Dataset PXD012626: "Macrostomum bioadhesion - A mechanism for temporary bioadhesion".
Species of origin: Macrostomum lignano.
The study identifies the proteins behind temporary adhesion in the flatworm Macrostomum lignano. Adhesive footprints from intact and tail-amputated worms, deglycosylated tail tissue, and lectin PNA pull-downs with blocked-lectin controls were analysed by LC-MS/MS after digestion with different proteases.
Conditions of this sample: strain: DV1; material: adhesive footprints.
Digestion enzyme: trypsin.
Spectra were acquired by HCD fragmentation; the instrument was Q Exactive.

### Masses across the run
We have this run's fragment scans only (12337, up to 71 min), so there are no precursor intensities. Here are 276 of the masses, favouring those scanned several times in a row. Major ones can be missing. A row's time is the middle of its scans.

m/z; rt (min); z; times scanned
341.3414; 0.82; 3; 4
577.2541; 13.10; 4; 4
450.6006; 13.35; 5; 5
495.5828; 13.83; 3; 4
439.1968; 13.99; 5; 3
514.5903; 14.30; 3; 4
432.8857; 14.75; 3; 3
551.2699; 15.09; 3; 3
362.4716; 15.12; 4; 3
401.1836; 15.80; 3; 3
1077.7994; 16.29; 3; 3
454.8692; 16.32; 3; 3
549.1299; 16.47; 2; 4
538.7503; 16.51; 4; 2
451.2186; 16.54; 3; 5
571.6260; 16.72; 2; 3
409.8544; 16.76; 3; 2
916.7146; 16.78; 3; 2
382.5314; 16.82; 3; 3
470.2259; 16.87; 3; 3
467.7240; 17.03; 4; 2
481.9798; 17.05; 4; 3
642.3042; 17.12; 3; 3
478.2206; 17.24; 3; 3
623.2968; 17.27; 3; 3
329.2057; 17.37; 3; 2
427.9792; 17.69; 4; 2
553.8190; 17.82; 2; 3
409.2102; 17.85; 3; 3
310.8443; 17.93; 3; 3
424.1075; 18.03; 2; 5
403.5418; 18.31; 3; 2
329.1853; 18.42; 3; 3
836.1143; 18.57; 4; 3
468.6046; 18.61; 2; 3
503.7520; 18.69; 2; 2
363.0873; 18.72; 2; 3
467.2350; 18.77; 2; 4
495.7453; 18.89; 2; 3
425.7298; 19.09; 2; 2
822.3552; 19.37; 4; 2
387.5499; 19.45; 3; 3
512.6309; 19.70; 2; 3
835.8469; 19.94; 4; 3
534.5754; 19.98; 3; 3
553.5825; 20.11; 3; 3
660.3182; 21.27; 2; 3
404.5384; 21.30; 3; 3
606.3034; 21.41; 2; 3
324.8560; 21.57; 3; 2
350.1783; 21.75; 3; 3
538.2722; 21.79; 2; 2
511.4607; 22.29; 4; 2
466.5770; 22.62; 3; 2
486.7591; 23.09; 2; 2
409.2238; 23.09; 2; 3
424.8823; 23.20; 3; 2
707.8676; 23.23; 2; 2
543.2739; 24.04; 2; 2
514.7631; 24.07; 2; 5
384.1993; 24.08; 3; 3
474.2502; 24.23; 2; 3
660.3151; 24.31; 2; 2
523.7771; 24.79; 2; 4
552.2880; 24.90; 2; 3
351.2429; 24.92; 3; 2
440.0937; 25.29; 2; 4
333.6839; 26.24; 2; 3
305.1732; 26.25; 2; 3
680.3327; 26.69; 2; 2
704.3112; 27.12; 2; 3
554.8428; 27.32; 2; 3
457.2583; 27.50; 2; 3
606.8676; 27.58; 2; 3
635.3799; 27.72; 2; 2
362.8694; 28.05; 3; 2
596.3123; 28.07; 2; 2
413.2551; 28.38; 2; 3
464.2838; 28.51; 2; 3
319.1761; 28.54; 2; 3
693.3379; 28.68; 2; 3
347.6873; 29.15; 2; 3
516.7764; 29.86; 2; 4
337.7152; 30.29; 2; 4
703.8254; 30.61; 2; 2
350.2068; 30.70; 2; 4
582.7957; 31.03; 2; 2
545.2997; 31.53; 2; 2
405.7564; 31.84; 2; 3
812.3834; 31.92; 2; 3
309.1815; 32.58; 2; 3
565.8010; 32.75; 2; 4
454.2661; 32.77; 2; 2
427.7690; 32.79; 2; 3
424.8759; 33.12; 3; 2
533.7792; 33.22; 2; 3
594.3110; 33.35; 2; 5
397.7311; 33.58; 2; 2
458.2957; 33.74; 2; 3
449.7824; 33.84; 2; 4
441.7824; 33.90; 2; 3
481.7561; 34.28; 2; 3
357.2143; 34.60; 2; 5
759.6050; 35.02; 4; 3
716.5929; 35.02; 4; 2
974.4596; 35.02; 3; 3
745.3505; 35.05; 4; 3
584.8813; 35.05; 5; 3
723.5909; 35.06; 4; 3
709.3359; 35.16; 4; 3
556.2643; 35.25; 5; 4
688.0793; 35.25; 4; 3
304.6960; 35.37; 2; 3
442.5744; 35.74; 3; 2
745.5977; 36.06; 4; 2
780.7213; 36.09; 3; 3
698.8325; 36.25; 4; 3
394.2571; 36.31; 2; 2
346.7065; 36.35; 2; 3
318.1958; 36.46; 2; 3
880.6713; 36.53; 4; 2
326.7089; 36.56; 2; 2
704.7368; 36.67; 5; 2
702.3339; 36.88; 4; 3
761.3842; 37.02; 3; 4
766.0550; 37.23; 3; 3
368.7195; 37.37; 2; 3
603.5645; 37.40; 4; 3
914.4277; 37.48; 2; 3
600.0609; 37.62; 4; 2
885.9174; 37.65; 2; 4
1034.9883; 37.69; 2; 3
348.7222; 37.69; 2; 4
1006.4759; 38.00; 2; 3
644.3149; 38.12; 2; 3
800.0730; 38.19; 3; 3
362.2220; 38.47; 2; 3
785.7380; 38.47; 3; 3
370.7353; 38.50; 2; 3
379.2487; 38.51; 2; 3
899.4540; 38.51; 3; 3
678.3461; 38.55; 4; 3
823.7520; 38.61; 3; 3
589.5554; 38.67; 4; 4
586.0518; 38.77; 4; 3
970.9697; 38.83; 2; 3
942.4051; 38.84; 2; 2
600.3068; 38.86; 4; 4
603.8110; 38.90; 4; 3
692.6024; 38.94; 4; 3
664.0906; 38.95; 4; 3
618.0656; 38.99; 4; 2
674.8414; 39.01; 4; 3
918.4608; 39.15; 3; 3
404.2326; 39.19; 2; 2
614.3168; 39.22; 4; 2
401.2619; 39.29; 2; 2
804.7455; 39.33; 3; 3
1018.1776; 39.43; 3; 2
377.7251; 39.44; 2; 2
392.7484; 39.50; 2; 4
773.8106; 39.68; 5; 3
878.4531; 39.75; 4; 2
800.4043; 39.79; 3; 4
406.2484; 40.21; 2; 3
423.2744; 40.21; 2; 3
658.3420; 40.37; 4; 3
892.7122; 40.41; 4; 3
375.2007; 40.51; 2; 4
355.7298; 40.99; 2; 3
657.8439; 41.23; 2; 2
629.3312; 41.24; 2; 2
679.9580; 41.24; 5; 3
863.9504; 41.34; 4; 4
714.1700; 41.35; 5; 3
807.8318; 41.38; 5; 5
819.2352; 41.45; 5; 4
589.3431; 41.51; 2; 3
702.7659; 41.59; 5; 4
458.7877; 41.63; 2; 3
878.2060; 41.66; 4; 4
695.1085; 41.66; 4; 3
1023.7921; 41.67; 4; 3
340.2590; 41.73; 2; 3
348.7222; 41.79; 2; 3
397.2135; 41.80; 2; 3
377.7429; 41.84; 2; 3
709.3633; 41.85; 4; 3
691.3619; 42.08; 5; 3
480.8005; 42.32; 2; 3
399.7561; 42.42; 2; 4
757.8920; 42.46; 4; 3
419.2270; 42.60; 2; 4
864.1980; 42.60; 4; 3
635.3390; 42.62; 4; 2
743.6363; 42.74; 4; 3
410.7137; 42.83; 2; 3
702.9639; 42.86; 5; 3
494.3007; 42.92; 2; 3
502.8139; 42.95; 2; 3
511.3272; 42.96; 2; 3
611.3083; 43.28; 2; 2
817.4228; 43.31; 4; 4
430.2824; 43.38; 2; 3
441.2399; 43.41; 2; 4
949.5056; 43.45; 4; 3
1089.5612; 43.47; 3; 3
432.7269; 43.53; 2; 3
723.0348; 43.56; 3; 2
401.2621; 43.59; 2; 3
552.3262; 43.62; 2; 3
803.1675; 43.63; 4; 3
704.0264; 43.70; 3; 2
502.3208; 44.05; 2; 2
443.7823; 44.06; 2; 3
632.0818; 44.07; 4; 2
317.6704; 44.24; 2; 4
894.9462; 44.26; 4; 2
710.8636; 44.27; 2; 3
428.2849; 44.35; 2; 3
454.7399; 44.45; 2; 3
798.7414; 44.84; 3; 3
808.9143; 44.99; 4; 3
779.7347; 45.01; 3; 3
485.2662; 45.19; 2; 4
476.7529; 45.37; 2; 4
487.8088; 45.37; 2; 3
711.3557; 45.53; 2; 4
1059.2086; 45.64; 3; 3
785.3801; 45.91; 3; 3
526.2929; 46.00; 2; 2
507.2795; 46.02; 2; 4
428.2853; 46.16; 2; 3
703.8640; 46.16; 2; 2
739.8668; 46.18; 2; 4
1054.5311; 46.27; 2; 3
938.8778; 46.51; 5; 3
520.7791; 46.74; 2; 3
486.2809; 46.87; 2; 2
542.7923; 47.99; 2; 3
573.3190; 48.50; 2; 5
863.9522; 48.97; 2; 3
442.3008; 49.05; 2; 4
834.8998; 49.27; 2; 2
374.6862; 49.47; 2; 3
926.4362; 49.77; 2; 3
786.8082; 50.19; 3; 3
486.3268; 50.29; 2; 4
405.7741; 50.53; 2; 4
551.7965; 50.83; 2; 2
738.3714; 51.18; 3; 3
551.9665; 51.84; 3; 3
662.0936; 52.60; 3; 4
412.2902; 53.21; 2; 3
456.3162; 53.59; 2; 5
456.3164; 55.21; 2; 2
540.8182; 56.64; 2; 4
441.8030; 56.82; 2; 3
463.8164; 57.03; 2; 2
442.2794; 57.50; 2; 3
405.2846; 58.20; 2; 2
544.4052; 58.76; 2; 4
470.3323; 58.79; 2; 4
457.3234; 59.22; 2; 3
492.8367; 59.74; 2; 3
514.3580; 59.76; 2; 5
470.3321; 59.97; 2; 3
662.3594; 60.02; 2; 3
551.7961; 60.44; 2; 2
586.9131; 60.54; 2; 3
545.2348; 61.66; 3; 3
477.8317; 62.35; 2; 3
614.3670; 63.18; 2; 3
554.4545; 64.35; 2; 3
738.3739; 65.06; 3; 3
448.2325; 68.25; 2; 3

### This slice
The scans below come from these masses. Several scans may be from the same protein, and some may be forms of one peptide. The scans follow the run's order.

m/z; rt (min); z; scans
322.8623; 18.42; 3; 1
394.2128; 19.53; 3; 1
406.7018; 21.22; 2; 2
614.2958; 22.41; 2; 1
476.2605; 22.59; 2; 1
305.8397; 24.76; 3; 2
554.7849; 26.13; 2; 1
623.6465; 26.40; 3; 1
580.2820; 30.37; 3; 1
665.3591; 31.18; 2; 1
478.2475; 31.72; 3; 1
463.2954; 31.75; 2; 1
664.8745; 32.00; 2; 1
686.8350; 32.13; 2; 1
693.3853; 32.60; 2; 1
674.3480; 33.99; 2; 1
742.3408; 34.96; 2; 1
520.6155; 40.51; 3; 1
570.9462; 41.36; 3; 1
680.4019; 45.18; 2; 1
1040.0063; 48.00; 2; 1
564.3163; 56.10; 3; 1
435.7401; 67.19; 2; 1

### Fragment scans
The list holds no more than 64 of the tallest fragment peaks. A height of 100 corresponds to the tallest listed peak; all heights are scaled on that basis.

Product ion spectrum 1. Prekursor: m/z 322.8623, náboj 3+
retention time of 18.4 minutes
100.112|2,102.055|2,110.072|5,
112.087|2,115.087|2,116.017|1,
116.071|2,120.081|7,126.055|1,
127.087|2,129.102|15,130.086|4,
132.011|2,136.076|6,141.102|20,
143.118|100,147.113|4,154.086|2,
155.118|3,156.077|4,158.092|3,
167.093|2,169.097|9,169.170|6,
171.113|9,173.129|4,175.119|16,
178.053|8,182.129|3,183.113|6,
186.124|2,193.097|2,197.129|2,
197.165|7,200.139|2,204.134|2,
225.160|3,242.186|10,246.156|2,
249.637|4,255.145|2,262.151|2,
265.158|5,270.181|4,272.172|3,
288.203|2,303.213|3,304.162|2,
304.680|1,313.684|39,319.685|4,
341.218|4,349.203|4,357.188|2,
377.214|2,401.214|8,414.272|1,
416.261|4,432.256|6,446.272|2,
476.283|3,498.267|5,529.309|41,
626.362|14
Peptide call: LRAPTSPPK
How sure: 0.40
Could also be: PVLQPAVSR [0.20]; something else [0.40]
Another sequence also explains some of the peaks.
Source protein: Protein kinase domain-containing protein (A0A1I8IDW0), if the peptide is right
Peak labels (top candidate): [(112.087, "imm R-NH3"), (127.087, "b2-NH3++"), (129.102, "y1-H2O+"), (130.086, "y1-NH3+"), (147.113, "y1+"), (171.113, "y3++"), (304.680, "b6-H2O++"), (313.684, "b6++"), (341.218, "y3+"), (626.362, "b6+")]

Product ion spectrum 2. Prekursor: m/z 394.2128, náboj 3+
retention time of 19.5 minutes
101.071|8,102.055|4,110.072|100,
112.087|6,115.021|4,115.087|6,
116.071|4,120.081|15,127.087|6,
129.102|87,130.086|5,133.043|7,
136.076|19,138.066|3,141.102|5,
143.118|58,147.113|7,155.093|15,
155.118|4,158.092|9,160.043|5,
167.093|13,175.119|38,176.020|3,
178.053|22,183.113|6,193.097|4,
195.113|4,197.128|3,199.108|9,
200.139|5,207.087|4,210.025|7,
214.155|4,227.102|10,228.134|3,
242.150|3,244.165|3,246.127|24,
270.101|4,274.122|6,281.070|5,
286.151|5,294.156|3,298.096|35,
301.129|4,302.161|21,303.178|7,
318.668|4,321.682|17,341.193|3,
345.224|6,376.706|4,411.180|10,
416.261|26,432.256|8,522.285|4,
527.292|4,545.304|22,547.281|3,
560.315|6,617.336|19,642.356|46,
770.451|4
Peptide call: HC(+57.02)LKPELQR
How sure: 0.99
Source protein: ATP synthase subunit epsilon, mitochondrial (BOX15_Mlig013170g3, A0A267G1V7)
Peak labels: [(101.071, "imm Q"), (102.055, "imm E"), (110.072, "imm H"), (112.087, "imm R-NH3"), (133.043, "imm C(cam)"), (158.092, "y1-NH3+"), (175.119, "y1+"), (199.108, "internal-PE-CO"), (214.155, "internal-LQ-CO"), (227.102, "internal-PE"), (242.150, "internal-LQ"), (246.127, "internal-C(+57.02)L-CO"), (270.101, "a2+"), (274.122, "internal-C(+57.02)L"), (286.151, "y2-NH3+"), (298.096, "b2+"), (303.178, "y2+"), (318.668, "b5++"), (321.682, "y5++"), (411.180, "b3+"), (416.261, "y3+"), (522.285, "y8++"), (527.292, "y4-H2O+"), (545.304, "y4+"), (642.356, "y5+"), (770.451, "y6+")]

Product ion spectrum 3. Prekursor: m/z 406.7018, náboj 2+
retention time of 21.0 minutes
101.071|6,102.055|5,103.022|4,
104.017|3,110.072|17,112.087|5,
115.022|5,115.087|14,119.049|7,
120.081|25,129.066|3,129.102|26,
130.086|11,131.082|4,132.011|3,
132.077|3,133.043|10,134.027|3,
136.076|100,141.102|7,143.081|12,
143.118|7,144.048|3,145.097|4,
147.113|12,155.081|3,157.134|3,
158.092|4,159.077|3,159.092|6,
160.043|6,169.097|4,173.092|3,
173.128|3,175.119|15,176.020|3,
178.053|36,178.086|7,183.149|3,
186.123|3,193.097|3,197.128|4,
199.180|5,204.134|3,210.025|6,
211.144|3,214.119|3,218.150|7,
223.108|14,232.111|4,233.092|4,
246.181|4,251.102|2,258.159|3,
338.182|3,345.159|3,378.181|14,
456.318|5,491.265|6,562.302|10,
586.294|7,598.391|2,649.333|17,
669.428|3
Peptide call: YSALC(+57.02)AK
How sure: 0.99
Source protein: ATP synthase subunit epsilon, mitochondrial (BOX15_Mlig013170g3, A0A267G1V7)
Peak labels: [(129.102, "y1-H2O+"), (130.086, "y1-NH3+"), (133.043, "imm C(cam)"), (136.076, "imm Y"), (147.113, "y1+"), (218.150, "y2+"), (223.108, "a2+"), (233.092, "b2-H2O+"), (251.102, "b2+"), (345.159, "internal-ALC(+57.02)"), (378.181, "y3+"), (491.265, "y4+"), (562.302, "y5+"), (649.333, "y6+")]

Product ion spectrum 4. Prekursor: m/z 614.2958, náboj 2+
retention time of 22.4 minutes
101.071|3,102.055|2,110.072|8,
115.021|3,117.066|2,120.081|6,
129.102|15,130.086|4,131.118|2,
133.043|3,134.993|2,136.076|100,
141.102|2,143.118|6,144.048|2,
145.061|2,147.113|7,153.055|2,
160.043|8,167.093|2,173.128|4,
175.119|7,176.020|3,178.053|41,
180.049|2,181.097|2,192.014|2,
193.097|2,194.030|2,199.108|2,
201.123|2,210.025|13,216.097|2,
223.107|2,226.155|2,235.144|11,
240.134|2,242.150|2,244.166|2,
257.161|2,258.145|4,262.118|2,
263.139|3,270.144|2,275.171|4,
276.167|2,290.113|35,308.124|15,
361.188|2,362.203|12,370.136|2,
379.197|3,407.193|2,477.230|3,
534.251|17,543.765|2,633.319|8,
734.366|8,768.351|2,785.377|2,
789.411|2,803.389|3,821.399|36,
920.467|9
Peptide call: GSYVSTVGDSQK
How sure: 0.99
Source protein: VWFA domain-containing protein (BOX15_Mlig011403g2, A0A267FF17)
Peak labels: [(101.071, "imm Q"), (117.066, "a2+"), (129.102, "y1-H2O+"), (130.086, "y1-NH3+"), (136.076, "imm Y"), (145.061, "b2+"), (147.113, "y1+"), (173.128, "internal-TV-CO"), (201.123, "internal-TV"), (216.097, "internal-SQ"), (235.144, "internal-YV-CO"), (257.161, "y2-H2O+"), (258.145, "y2-NH3+"), (263.139, "internal-YV"), (275.171, "y2+"), (290.113, "b3-H2O+"), (308.124, "b3+"), (362.203, "y3+"), (379.197, "a4+"), (407.193, "b4+"), (477.230, "y4+"), (534.251, "y5+"), (633.319, "y6+"), (734.366, "y7+"), (803.389, "y8-H2O+"), (821.399, "y8+"), (920.467, "y9+")]

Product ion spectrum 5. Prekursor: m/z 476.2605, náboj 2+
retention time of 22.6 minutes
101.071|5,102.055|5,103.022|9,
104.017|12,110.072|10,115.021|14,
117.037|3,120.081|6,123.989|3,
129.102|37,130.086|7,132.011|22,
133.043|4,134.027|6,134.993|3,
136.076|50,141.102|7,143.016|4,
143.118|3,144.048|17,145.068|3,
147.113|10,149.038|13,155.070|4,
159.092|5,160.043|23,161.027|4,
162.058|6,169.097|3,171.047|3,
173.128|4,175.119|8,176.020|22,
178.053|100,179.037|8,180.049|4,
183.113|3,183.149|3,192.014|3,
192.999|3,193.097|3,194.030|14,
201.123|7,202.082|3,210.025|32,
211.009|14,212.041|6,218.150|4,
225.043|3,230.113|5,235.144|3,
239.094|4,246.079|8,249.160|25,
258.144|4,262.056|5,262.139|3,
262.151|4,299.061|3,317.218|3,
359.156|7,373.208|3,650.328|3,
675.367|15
Peptide call: YITQEVAK
How sure: 0.95
Source protein: a variant or close relative of Uncharacterized protein (BOX15_Mlig013242g1, A0A267GKU4)
Peak labels: [(101.071, "imm Q"), (102.055, "imm E"), (129.102, "y1-H2O+"), (130.086, "y1-NH3+"), (136.076, "imm Y"), (147.113, "y1+"), (201.123, "y2-NH3+"), (218.150, "y2+"), (249.160, "a2+"), (317.218, "y3+"), (675.367, "y6+")]

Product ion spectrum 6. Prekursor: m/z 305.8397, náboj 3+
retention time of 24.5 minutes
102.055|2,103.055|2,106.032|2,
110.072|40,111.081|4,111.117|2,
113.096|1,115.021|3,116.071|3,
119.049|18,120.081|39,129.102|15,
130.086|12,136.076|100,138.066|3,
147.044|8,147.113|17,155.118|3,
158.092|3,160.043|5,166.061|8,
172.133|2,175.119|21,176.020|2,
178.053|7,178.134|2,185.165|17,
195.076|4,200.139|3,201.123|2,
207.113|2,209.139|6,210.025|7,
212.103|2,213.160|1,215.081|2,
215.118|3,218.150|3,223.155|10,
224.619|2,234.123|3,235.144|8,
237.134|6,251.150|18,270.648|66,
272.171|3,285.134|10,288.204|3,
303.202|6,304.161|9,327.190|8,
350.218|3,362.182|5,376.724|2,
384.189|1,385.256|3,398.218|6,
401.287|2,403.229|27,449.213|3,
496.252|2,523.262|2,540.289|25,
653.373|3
Peptide call: YVIHVER
How sure: 0.99
Source protein: KOW domain-containing protein (A0A1I8GE18)
Peak labels: [(102.055, "imm E"), (110.072, "imm H"), (136.076, "imm Y"), (158.092, "y1-NH3+"), (175.119, "y1+"), (185.165, "internal-VI-CO"), (209.139, "internal-HV-CO"), (213.160, "internal-VI"), (223.155, "internal-IH-CO"), (235.144, "a2+"), (237.134, "internal-HV"), (251.150, "internal-IH"), (270.648, "y4++"), (304.161, "y2+"), (327.190, "y5++"), (350.218, "internal-VIH"), (376.724, "y6++"), (403.229, "y3+"), (523.262, "y4-NH3+"), (540.289, "y4+"), (653.373, "y5+")]

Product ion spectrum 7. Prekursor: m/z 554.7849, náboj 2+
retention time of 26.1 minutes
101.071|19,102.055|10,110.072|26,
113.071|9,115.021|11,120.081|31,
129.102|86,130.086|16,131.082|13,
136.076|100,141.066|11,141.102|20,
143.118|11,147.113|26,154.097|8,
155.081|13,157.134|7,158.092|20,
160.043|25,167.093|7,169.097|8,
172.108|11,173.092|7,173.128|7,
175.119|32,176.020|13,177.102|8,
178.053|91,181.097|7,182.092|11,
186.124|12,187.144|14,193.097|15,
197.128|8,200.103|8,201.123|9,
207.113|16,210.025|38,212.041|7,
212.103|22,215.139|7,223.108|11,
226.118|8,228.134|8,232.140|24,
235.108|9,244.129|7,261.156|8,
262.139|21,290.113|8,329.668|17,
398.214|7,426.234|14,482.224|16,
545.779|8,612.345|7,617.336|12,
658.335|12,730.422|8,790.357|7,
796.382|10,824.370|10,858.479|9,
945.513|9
Peptide call: QAINSLGYDK
How sure: 0.99
Source protein: Uncharacterized protein (BOX15_Mlig013242g1, A0A267GKU4)
Peak labels: [(101.071, "a1+"), (129.102, "y1-H2O+"), (130.086, "y1-NH3+"), (136.076, "imm Y"), (147.113, "y1+"), (172.108, "a2+"), (182.092, "b2-H2O+"), (200.103, "b2+"), (244.129, "y2-H2O+"), (262.139, "y2+"), (482.224, "y4+"), (545.779, "prec-H2O++"), (796.382, "y7+")]

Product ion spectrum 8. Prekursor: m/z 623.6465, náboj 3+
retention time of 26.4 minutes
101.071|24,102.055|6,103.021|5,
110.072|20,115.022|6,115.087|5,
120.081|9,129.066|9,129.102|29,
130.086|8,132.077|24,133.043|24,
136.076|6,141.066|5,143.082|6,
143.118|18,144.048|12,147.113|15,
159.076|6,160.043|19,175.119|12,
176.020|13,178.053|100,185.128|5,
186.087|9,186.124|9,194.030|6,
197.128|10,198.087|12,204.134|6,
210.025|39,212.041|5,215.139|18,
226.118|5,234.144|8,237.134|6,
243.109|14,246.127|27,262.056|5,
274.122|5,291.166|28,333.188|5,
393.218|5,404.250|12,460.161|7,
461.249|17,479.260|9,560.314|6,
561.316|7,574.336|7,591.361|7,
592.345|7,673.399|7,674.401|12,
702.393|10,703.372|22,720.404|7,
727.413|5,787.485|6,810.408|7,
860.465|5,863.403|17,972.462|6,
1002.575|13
Peptide call: EIVHLQTGQC(+57.02)GNQIGSK
How sure: 0.99
Source protein: a variant or close relative of Tubulin beta chain (A0A1I8FZR8)
Peak labels: [(101.071, "imm Q"), (102.055, "a1+"), (110.072, "imm H"), (129.102, "y1-H2O+"), (130.086, "y1-NH3+"), (133.043, "imm C(cam)"), (147.113, "y1+"), (215.139, "a2+"), (234.144, "y2+"), (291.166, "y3+"), (404.250, "y4+"), (460.161, "internal-QC(+57.02)GN"), (461.249, "b4-H2O+"), (479.260, "b4+"), (574.336, "b5-H2O+"), (592.345, "b5+"), (702.393, "b6-H2O+"), (703.372, "y7+"), (720.404, "b6+"), (860.465, "b8-H2O+"), (863.403, "y8+")]

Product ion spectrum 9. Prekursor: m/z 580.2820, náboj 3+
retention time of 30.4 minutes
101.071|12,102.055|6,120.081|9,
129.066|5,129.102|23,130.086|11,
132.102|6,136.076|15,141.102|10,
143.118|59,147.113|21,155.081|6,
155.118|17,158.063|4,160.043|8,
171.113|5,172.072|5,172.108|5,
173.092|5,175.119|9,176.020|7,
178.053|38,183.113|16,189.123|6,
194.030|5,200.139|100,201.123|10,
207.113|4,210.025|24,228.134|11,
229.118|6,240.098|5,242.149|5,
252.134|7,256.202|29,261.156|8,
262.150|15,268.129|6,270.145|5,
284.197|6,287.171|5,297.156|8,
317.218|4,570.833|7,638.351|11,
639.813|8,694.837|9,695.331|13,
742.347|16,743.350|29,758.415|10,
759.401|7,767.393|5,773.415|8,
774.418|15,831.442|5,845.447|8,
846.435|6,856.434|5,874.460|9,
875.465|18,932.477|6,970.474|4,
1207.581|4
Peptide call: (+57.02)-NIQAEEMVEFSSGLK
How sure: 0.30
Could also be: something else [0.70]
Source protein: ATP synthase subunit alpha (A0A1I8I806), if the peptide is right
Peak labels: [(101.071, "imm Q"), (102.055, "imm E"), (120.081, "imm F"), (129.102, "y1-H2O+"), (130.086, "y1-NH3+"), (147.113, "y1+"), (172.072, "b1+"), (268.129, "b2-NH3+"), (317.218, "y3+"), (638.351, "y6+"), (767.393, "y7+")]

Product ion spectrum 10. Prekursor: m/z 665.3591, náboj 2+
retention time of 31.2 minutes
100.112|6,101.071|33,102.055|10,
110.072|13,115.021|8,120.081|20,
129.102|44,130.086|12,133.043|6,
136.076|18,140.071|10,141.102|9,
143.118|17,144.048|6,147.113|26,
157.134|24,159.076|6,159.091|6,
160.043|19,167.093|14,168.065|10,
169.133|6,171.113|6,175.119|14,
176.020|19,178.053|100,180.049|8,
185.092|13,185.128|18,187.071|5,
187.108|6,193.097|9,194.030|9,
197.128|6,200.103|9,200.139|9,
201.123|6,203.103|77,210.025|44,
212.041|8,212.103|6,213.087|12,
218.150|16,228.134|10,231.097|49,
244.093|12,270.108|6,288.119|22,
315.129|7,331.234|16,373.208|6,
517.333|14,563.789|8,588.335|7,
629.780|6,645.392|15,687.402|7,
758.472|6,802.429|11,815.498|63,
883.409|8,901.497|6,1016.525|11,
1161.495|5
Peptide call: LAQDVDVQELAK isolated at M+1
How sure: 0.99
Source protein: Vesicle-fusing ATPase (BOX15_Mlig002163g1, A0A267EP18)
Peak labels: [(101.071, "imm Q"), (102.055, "imm E"), (129.102, "y1-H2O+"), (130.086, "y1-NH3+"), (147.113, "y1+"), (157.134, "a2+"), (185.128, "b2+"), (200.139, "y2-H2O+"), (201.123, "y2-NH3+"), (218.150, "y2+"), (331.234, "y3+"), (563.789, "y10-H2O++"), (588.335, "y5+"), (687.402, "y6+"), (802.429, "y7+"), (901.497, "y8+"), (1016.525, "y9+")]

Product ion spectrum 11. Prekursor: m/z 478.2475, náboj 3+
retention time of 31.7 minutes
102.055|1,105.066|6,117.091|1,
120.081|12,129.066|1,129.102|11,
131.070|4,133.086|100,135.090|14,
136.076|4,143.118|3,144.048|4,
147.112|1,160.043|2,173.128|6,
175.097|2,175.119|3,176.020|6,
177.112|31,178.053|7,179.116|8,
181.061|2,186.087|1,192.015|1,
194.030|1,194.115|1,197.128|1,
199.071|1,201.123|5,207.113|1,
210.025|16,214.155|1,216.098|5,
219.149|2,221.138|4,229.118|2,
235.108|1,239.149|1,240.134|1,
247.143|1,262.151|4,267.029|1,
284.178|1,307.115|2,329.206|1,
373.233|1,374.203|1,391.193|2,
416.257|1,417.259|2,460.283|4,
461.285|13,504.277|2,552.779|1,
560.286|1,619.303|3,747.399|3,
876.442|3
Peptide call: SQLDIEKDIESR
How sure: 0.90
Source protein: Mitochondrial processing peptidase beta subunit (A0A1I8IEM8)
Peak labels: [(102.055, "imm E"), (175.119, "y1+"), (199.071, "b2-NH3+"), (216.098, "b2+"), (262.151, "y2+"), (374.203, "y6++"), (391.193, "y3+"), (504.277, "y4+"), (552.779, "y9++"), (619.303, "y5+"), (747.399, "y6+"), (876.442, "y7+")]

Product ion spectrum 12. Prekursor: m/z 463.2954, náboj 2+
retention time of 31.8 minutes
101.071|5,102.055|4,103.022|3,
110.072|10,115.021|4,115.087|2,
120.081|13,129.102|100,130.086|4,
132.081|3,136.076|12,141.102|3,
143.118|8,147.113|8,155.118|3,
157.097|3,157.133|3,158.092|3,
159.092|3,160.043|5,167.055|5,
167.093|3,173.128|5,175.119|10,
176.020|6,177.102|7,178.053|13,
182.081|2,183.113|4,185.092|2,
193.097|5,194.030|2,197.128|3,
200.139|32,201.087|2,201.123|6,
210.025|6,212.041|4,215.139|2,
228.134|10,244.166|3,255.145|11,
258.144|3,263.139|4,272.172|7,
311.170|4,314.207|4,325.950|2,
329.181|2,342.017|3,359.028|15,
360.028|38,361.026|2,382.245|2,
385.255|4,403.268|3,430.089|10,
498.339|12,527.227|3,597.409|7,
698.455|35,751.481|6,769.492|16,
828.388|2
Peptide call: (+57.02)-AVSILPLR
How sure: 0.40
Could also be: (+57.02)-AVSILLPR [0.05]; something else [0.55]
Two adjacent residues could be the other way round.
Source protein: C2H2-type domain-containing protein (BOX15_Mlig020568g2, A0A267GAR8), if the peptide is right
Peak labels (top candidate): [(101.071, "a1+"), (158.092, "y1-NH3+"), (175.119, "y1+"), (200.139, "a2+"), (228.134, "b2+"), (314.207, "internal-SIL"), (385.255, "y3+"), (498.339, "y4+"), (698.455, "y6+")]

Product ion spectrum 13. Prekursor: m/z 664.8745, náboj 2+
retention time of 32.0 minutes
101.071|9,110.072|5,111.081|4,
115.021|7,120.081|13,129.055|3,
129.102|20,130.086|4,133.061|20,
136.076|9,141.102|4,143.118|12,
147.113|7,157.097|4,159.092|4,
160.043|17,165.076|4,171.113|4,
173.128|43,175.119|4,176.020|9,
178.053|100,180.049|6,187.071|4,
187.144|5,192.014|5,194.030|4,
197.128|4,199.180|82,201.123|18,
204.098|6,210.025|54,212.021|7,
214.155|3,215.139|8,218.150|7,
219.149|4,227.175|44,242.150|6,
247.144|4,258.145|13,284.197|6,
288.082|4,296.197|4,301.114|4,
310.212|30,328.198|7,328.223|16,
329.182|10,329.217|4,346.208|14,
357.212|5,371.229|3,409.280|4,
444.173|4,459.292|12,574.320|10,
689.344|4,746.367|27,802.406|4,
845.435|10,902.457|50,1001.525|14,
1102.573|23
Peptide call: IITVGVGDDIQAK
How sure: 0.99
Source protein: VWFA domain-containing protein (BOX15_Mlig011403g2, A0A267FF17)
Peak labels: [(101.071, "imm Q"), (129.102, "y1-H2O+"), (130.086, "y1-NH3+"), (147.113, "y1+"), (157.097, "internal-VG"), (187.144, "internal-IT-CO"), (197.128, "internal-IT-H2O"), (199.180, "a2+"), (201.123, "y2-NH3+"), (214.155, "internal-IQ-CO"), (215.139, "internal-IT"), (218.150, "y2+"), (227.175, "b2+"), (242.150, "internal-IQ"), (258.145, "internal-TVG"), (288.082, "internal-GDD"), (310.212, "b3-H2O+"), (328.198, "y3-H2O+"), (328.223, "b3+"), (329.182, "y3-NH3+"), (346.208, "y3+"), (357.212, "internal-TVGV"), (371.229, "internal-ITVG"), (409.280, "b4-H2O+"), (459.292, "y4+"), (574.320, "y5+"), (689.344, "y6+"), (746.367, "y7+"), (845.435, "y8+"), (902.457, "y9+"), (1001.525, "y10+"), (1102.573, "y11+")]

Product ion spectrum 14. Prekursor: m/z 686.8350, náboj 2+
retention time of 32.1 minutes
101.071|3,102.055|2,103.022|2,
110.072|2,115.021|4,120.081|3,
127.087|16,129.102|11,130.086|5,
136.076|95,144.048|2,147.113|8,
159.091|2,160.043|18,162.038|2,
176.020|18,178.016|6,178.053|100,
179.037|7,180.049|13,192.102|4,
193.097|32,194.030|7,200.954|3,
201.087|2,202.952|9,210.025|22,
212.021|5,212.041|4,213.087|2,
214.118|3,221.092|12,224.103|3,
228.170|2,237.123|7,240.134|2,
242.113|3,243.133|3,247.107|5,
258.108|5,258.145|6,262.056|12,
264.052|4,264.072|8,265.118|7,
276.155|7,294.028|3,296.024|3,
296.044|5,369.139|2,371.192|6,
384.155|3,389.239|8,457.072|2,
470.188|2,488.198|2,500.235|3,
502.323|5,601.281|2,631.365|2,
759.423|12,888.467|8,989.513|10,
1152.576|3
Peptide call: GYYTEGAEIIEK
How sure: 0.99
Source protein: a variant or close relative of Tubulin beta chain (A0A1I8FZR8)
Peak labels: [(102.055, "imm E"), (129.102, "y1-H2O+"), (130.086, "y1-NH3+"), (136.076, "imm Y"), (147.113, "y1+"), (193.097, "a2+"), (221.092, "b2+"), (258.108, "internal-EGA"), (258.145, "y2-H2O+"), (276.155, "y2+"), (371.192, "internal-GAEI"), (384.155, "b3+"), (389.239, "y3+"), (502.323, "y4+"), (631.365, "y5+"), (759.423, "y7+"), (888.467, "y8+"), (989.513, "y9+"), (1152.576, "y10+")]

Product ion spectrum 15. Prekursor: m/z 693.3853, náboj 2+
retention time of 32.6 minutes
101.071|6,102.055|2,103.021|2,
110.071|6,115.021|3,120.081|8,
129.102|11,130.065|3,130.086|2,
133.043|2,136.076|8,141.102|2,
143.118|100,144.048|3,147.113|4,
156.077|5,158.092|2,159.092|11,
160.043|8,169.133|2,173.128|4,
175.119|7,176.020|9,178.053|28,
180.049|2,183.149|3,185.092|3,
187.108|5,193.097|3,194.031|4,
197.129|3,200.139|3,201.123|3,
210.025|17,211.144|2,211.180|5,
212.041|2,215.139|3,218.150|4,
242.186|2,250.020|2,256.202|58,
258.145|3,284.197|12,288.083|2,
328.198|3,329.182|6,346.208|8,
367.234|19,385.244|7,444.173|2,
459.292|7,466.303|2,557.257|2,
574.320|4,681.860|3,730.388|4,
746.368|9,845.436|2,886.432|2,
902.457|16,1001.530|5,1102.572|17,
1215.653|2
Relative to scan 13, this peptide measures about 57.02 Da heavier. Shared peaks include that scan's y3+, y4+, y5+, y7+, y8+, y9+, y10+ and y11+. Shifted by that mass: that scan's b2+ to 284.197, b3+ to 385.244.
Peptide call: (+57.02)-IITVGVGDDIQAK
How sure: 0.85
Could also be: something else [0.15]
Source protein: VWFA domain-containing protein (BOX15_Mlig011403g2, A0A267FF17)
Peak labels: [(101.071, "imm Q"), (129.102, "y1-H2O+"), (130.086, "y1-NH3+"), (143.118, "a1+"), (147.113, "y1+"), (197.129, "internal-IT-H2O"), (200.139, "y2-H2O+"), (201.123, "y2-NH3+"), (215.139, "internal-IT"), (218.150, "y2+"), (256.202, "a2+"), (258.145, "internal-TVG"), (284.197, "b2+"), (288.083, "internal-GDD"), (328.198, "y3-H2O+"), (329.182, "y3-NH3+"), (346.208, "y3+"), (367.234, "b3-H2O+"), (385.244, "b3+"), (459.292, "y4+"), (466.303, "b4-H2O+"), (574.320, "y5+"), (746.368, "y7+"), (845.436, "y8+"), (902.457, "y9+"), (1001.530, "y10+"), (1102.572, "y11+"), (1215.653, "y12+")]

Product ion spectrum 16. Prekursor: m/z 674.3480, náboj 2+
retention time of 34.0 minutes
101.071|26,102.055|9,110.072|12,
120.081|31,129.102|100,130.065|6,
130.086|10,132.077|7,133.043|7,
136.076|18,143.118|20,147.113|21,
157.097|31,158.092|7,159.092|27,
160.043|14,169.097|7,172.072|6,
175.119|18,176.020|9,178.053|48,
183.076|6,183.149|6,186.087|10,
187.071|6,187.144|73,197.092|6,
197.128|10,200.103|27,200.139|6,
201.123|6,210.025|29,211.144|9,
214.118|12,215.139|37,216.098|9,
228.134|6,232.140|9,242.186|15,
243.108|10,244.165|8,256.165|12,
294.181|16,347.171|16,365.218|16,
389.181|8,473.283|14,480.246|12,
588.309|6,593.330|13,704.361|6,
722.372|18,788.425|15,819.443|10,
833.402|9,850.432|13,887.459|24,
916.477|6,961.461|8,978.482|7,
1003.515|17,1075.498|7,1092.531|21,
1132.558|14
Peptide call: GVVNQQELDAFK
How sure: 0.99
Source protein: Uncharacterized protein (BOX15_Mlig013242g1, A0A267GKU4)
Peak labels: [(101.071, "imm Q"), (102.055, "imm E"), (120.081, "imm F"), (129.102, "a2+"), (130.086, "y1-NH3+"), (147.113, "y1+"), (157.097, "b2+"), (256.165, "b3+"), (294.181, "y2+"), (365.218, "y3+"), (480.246, "y4+"), (593.330, "y5+"), (704.361, "y6-H2O+"), (722.372, "y6+"), (833.402, "y7-NH3+"), (850.432, "y7+"), (961.461, "y8-NH3+"), (978.482, "y8+"), (1075.498, "y9-NH3+"), (1092.531, "y9+")]

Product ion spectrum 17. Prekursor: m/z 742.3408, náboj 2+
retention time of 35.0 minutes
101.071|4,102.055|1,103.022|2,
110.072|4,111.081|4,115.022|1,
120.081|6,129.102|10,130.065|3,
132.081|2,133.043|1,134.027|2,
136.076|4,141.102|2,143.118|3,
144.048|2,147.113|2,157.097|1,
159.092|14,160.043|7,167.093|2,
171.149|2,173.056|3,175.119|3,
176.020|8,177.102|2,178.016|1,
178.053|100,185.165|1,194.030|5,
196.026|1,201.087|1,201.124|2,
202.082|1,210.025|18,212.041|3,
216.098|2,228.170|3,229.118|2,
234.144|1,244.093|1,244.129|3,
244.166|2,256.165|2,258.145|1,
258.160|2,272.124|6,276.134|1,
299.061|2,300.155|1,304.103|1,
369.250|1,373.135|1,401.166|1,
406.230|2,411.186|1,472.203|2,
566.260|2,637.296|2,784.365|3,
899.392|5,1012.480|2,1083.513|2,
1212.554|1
Peptide call: DGVEAIDFAC(+57.02)TASK
How sure: 0.99
Source protein: Kringle domain-containing protein (A0A1I8G142)
Peak labels: [(102.055, "imm E"), (120.081, "imm F"), (129.102, "y1-H2O+"), (133.043, "imm C(cam)"), (147.113, "y1+"), (173.056, "b2+"), (234.144, "y2+"), (244.129, "a3+"), (272.124, "b3+"), (401.166, "b4+"), (406.230, "y4+"), (472.203, "b5+"), (566.260, "y5+"), (637.296, "y6+"), (784.365, "y7+"), (899.392, "y8+"), (1012.480, "y9+"), (1083.513, "y10+"), (1212.554, "y11+")]

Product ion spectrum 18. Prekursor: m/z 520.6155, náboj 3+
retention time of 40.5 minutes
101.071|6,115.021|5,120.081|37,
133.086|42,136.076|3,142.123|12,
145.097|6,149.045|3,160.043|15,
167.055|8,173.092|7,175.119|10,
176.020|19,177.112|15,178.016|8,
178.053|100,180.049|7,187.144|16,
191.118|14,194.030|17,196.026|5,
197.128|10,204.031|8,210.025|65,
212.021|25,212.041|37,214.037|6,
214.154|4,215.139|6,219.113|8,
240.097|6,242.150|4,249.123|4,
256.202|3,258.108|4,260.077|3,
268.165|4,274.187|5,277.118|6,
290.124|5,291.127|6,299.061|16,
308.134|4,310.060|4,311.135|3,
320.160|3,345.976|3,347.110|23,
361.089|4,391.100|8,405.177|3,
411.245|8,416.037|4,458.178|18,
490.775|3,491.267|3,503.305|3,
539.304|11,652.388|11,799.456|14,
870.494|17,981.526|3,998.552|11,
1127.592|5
Peptide call: ITAFEQAFLQHVR
How sure: 0.99
Source protein: ATP synthase subunit alpha (A0A1I8I806)
Peak labels: [(101.071, "imm Q"), (120.081, "imm F"), (175.119, "y1+"), (187.144, "a2+"), (197.128, "b2-H2O+"), (215.139, "b2+"), (268.165, "b3-H2O+"), (274.187, "y2+"), (320.160, "internal-TAF"), (405.177, "internal-FEQ"), (411.245, "y3+"), (491.267, "y8-NH3++"), (539.304, "y4+"), (652.388, "y5+"), (799.456, "y6+"), (870.494, "y7+"), (981.526, "y8-NH3+"), (998.552, "y8+"), (1127.592, "y9+")]

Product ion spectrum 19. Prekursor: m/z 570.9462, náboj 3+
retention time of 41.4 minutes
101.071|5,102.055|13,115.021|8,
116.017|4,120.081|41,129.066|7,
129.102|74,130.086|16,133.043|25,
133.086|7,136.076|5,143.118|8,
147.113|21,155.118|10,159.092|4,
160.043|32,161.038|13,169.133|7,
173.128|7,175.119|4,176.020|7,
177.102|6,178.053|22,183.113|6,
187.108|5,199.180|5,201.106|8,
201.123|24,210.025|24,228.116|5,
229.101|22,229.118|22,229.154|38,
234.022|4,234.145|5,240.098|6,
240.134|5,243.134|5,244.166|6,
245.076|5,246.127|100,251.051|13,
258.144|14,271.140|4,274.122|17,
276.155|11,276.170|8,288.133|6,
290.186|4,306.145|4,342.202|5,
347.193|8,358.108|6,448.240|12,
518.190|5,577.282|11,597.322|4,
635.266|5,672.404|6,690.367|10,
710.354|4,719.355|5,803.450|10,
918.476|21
Peptide call: C(+57.02)IEDFKDLLETAEK
How sure: 0.99
Source protein: VWFA domain-containing protein (BOX15_Mlig011403g2, A0A267FF17)
Peak labels: [(102.055, "imm E"), (120.081, "imm F"), (129.102, "y1-H2O+"), (130.086, "y1-NH3+"), (133.043, "a1+"), (147.113, "y1+"), (201.123, "internal-DL-CO"), (229.118, "internal-DL"), (243.134, "internal-IE"), (245.076, "internal-ED"), (246.127, "a2+"), (258.144, "y2-H2O+"), (274.122, "b2+"), (276.155, "y2+"), (276.170, "internal-FK"), (342.202, "internal-DLL"), (347.193, "y3+"), (448.240, "y4+"), (518.190, "b4+"), (577.282, "y5+"), (597.322, "y10++"), (690.367, "y6+"), (710.354, "y12-H2O++"), (719.355, "y12++"), (803.450, "y7+"), (918.476, "y8+")]

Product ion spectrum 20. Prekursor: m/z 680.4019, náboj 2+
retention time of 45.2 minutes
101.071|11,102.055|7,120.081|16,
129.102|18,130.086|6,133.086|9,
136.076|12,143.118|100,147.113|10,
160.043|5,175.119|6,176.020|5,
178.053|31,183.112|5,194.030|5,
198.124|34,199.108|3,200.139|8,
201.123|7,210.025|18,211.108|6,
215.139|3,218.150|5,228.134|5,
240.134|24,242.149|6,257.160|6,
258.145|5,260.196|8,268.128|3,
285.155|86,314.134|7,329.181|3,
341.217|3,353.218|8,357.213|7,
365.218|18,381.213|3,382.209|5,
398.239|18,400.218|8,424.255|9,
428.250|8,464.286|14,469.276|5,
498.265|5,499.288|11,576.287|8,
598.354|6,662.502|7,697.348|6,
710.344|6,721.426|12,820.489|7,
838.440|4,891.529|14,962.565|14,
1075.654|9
Peptide call: (+57.02)-LNIAAVSAVVFAK
How sure: 0.60
Could also be: something else [0.40]
Source protein: Propionyl-CoA carboxylase alpha chain, mitochondrial (A0A1I8GL11), if the peptide is right
Peak labels: [(120.081, "imm F"), (129.102, "y1-H2O+"), (130.086, "y1-NH3+"), (143.118, "a1+"), (147.113, "y1+"), (200.139, "y2-H2O+"), (201.123, "y2-NH3+"), (218.150, "y2+"), (228.134, "internal-NI"), (240.134, "internal-AVS-H2O"), (242.149, "internal-AAV"), (257.160, "a2+"), (258.145, "internal-AVS"), (268.128, "b2-NH3+"), (285.155, "b2+"), (329.181, "internal-AAVS"), (357.213, "internal-VSAV"), (365.218, "y3+"), (381.213, "b3-NH3+"), (398.239, "b3+"), (464.286, "y4+"), (469.276, "b4+"), (721.426, "y7+"), (820.489, "y8+"), (891.529, "y9+"), (962.565, "y10+"), (1075.654, "y11+")]

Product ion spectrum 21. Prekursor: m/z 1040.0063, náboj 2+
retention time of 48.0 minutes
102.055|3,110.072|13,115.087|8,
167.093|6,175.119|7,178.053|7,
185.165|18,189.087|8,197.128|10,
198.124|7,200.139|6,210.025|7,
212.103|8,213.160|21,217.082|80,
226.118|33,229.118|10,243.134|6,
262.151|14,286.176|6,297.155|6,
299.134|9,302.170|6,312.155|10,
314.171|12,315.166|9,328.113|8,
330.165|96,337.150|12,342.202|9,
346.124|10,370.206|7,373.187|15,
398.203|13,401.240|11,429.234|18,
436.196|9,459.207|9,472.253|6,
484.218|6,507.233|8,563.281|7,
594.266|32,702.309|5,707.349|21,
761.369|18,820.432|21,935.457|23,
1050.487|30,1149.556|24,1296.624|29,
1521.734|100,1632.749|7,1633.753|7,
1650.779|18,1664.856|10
Peptide call: SELVEPQFVDDIISATC(+57.02)R
How sure: 0.99
Source protein: VWFA domain-containing protein (BOX15_Mlig011403g2, A0A267FF17)
Peak labels: [(102.055, "imm E"), (175.119, "y1+"), (185.165, "internal-LV-CO"), (189.087, "a2+"), (198.124, "internal-PQ-CO"), (213.160, "internal-LV"), (217.082, "b2+"), (226.118, "internal-PQ"), (229.118, "internal-VE"), (243.134, "internal-EL"), (302.170, "a3+"), (312.155, "b3-H2O+"), (330.165, "b3+"), (342.202, "internal-ELV"), (373.187, "internal-PQF"), (401.240, "a4+"), (429.234, "b4+"), (436.196, "y3+"), (472.253, "internal-PQFV"), (507.233, "y4+"), (594.266, "y5+"), (702.309, "internal-PQFVDD"), (707.349, "y6+"), (761.369, "y13++"), (820.432, "y7+"), (935.457, "y8+"), (1050.487, "y9+"), (1149.556, "y10+"), (1296.624, "y11+"), (1521.734, "y13+"), (1633.753, "y14-NH3+"), (1650.779, "y14+")]

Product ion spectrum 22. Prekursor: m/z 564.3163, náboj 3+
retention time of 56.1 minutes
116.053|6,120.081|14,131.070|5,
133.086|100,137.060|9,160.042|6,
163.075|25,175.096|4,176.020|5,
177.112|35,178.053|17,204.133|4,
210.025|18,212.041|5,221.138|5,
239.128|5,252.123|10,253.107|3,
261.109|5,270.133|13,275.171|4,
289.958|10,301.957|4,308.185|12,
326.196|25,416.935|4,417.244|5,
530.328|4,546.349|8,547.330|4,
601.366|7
Peptide call: none found

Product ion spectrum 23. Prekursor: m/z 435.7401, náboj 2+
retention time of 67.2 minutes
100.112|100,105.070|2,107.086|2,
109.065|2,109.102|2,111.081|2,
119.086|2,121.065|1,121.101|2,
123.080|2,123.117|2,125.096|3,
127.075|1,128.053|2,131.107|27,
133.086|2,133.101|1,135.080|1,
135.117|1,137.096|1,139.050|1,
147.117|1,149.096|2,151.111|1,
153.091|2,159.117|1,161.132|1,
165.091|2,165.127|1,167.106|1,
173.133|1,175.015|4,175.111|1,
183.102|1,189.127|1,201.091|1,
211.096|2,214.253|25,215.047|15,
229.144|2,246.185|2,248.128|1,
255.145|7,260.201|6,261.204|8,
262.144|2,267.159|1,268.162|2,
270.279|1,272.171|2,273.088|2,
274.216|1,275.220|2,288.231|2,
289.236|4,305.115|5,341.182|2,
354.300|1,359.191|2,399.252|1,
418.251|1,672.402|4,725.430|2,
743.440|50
Peptide call: none found

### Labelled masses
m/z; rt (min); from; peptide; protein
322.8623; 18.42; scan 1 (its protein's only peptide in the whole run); LRAPTSPPK (only a guess); Protein kinase domain-containing protein (A0A1I8IDW0), if the peptide is right (rests on one peptide)
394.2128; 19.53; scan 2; HC(+57.02)LKPELQR; ATP synthase subunit epsilon, mitochondrial (A0A267G1V7)
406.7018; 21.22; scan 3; YSALC(+57.02)AK; ATP synthase subunit epsilon, mitochondrial (A0A267G1V7)
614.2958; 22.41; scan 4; GSYVSTVGDSQK; VWFA domain-containing protein (A0A267FF17)
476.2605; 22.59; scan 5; YITQEVAK; a variant or close relative of Uncharacterized protein (A0A267GKU4)
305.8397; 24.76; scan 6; YVIHVER; KOW domain-containing protein (A0A1I8GE18)
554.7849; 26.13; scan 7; QAINSLGYDK; Uncharacterized protein (A0A267GKU4)
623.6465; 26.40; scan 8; EIVHLQTGQC(+57.02)GNQIGSK; a variant or close relative of Tubulin beta chain (A0A1I8FZR8)
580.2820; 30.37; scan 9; (+57.02)-NIQAEEMVEFSSGLK (only a guess); ATP synthase subunit alpha (A0A1I8I806), if the peptide is right
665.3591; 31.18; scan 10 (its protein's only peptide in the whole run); LAQDVDVQELAK isolated at M+1; Vesicle-fusing ATPase (A0A267EP18) (rests on one peptide)
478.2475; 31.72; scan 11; SQLDIEKDIESR; Mitochondrial processing peptidase beta subunit (A0A1I8IEM8)
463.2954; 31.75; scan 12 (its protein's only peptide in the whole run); (+57.02)-AVSILPLR (only a guess); C2H2-type domain-containing protein (A0A267GAR8), if the peptide is right (rests on one peptide)
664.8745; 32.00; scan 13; IITVGVGDDIQAK; VWFA domain-containing protein (A0A267FF17)
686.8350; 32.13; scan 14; GYYTEGAEIIEK; a variant or close relative of Tubulin beta chain (A0A1I8FZR8)
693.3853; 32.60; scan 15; (+57.02)-IITVGVGDDIQAK; VWFA domain-containing protein (A0A267FF17)
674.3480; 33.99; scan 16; GVVNQQELDAFK; Uncharacterized protein (A0A267GKU4)
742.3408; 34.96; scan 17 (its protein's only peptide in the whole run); DGVEAIDFAC(+57.02)TASK; Kringle domain-containing protein (A0A1I8G142) (rests on one peptide)
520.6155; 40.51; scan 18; ITAFEQAFLQHVR; ATP synthase subunit alpha (A0A1I8I806)
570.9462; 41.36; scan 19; C(+57.02)IEDFKDLLETAEK; VWFA domain-containing protein (A0A267FF17)
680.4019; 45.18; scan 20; (+57.02)-LNIAAVSAVVFAK (uncertain); Propionyl-CoA carboxylase alpha chain, mitochondrial (A0A1I8GL11), if the peptide is right
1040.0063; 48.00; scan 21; SELVEPQFVDDIISATC(+57.02)R; VWFA domain-containing protein (A0A267FF17)
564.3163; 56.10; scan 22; not assigned; -
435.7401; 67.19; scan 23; not assigned; -

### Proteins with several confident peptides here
- Scans 2 and 3: 2 peptides of ATP synthase subunit epsilon, mitochondrial (BOX15_Mlig013170g3, A0A267G1V7). These scans cover residues 20-26 and 30-38 of its 68 residues.
- Scans 4, 13, 15, 19 and 21: 4 peptides of VWFA domain-containing protein (BOX15_Mlig011403g2, A0A267FF17). These scans cover residues 1090-1102, 1123-1140, 1191-1202 and 1365-1378 of its 1513 residues.
- Scans 5, 7 and 16: 3 peptides of Uncharacterized protein (BOX15_Mlig013242g1, A0A267GKU4) or of its close relatives.
- Scans 8 and 14: 2 peptides of Tubulin beta chain (A0A1I8FZR8) or of its close relatives.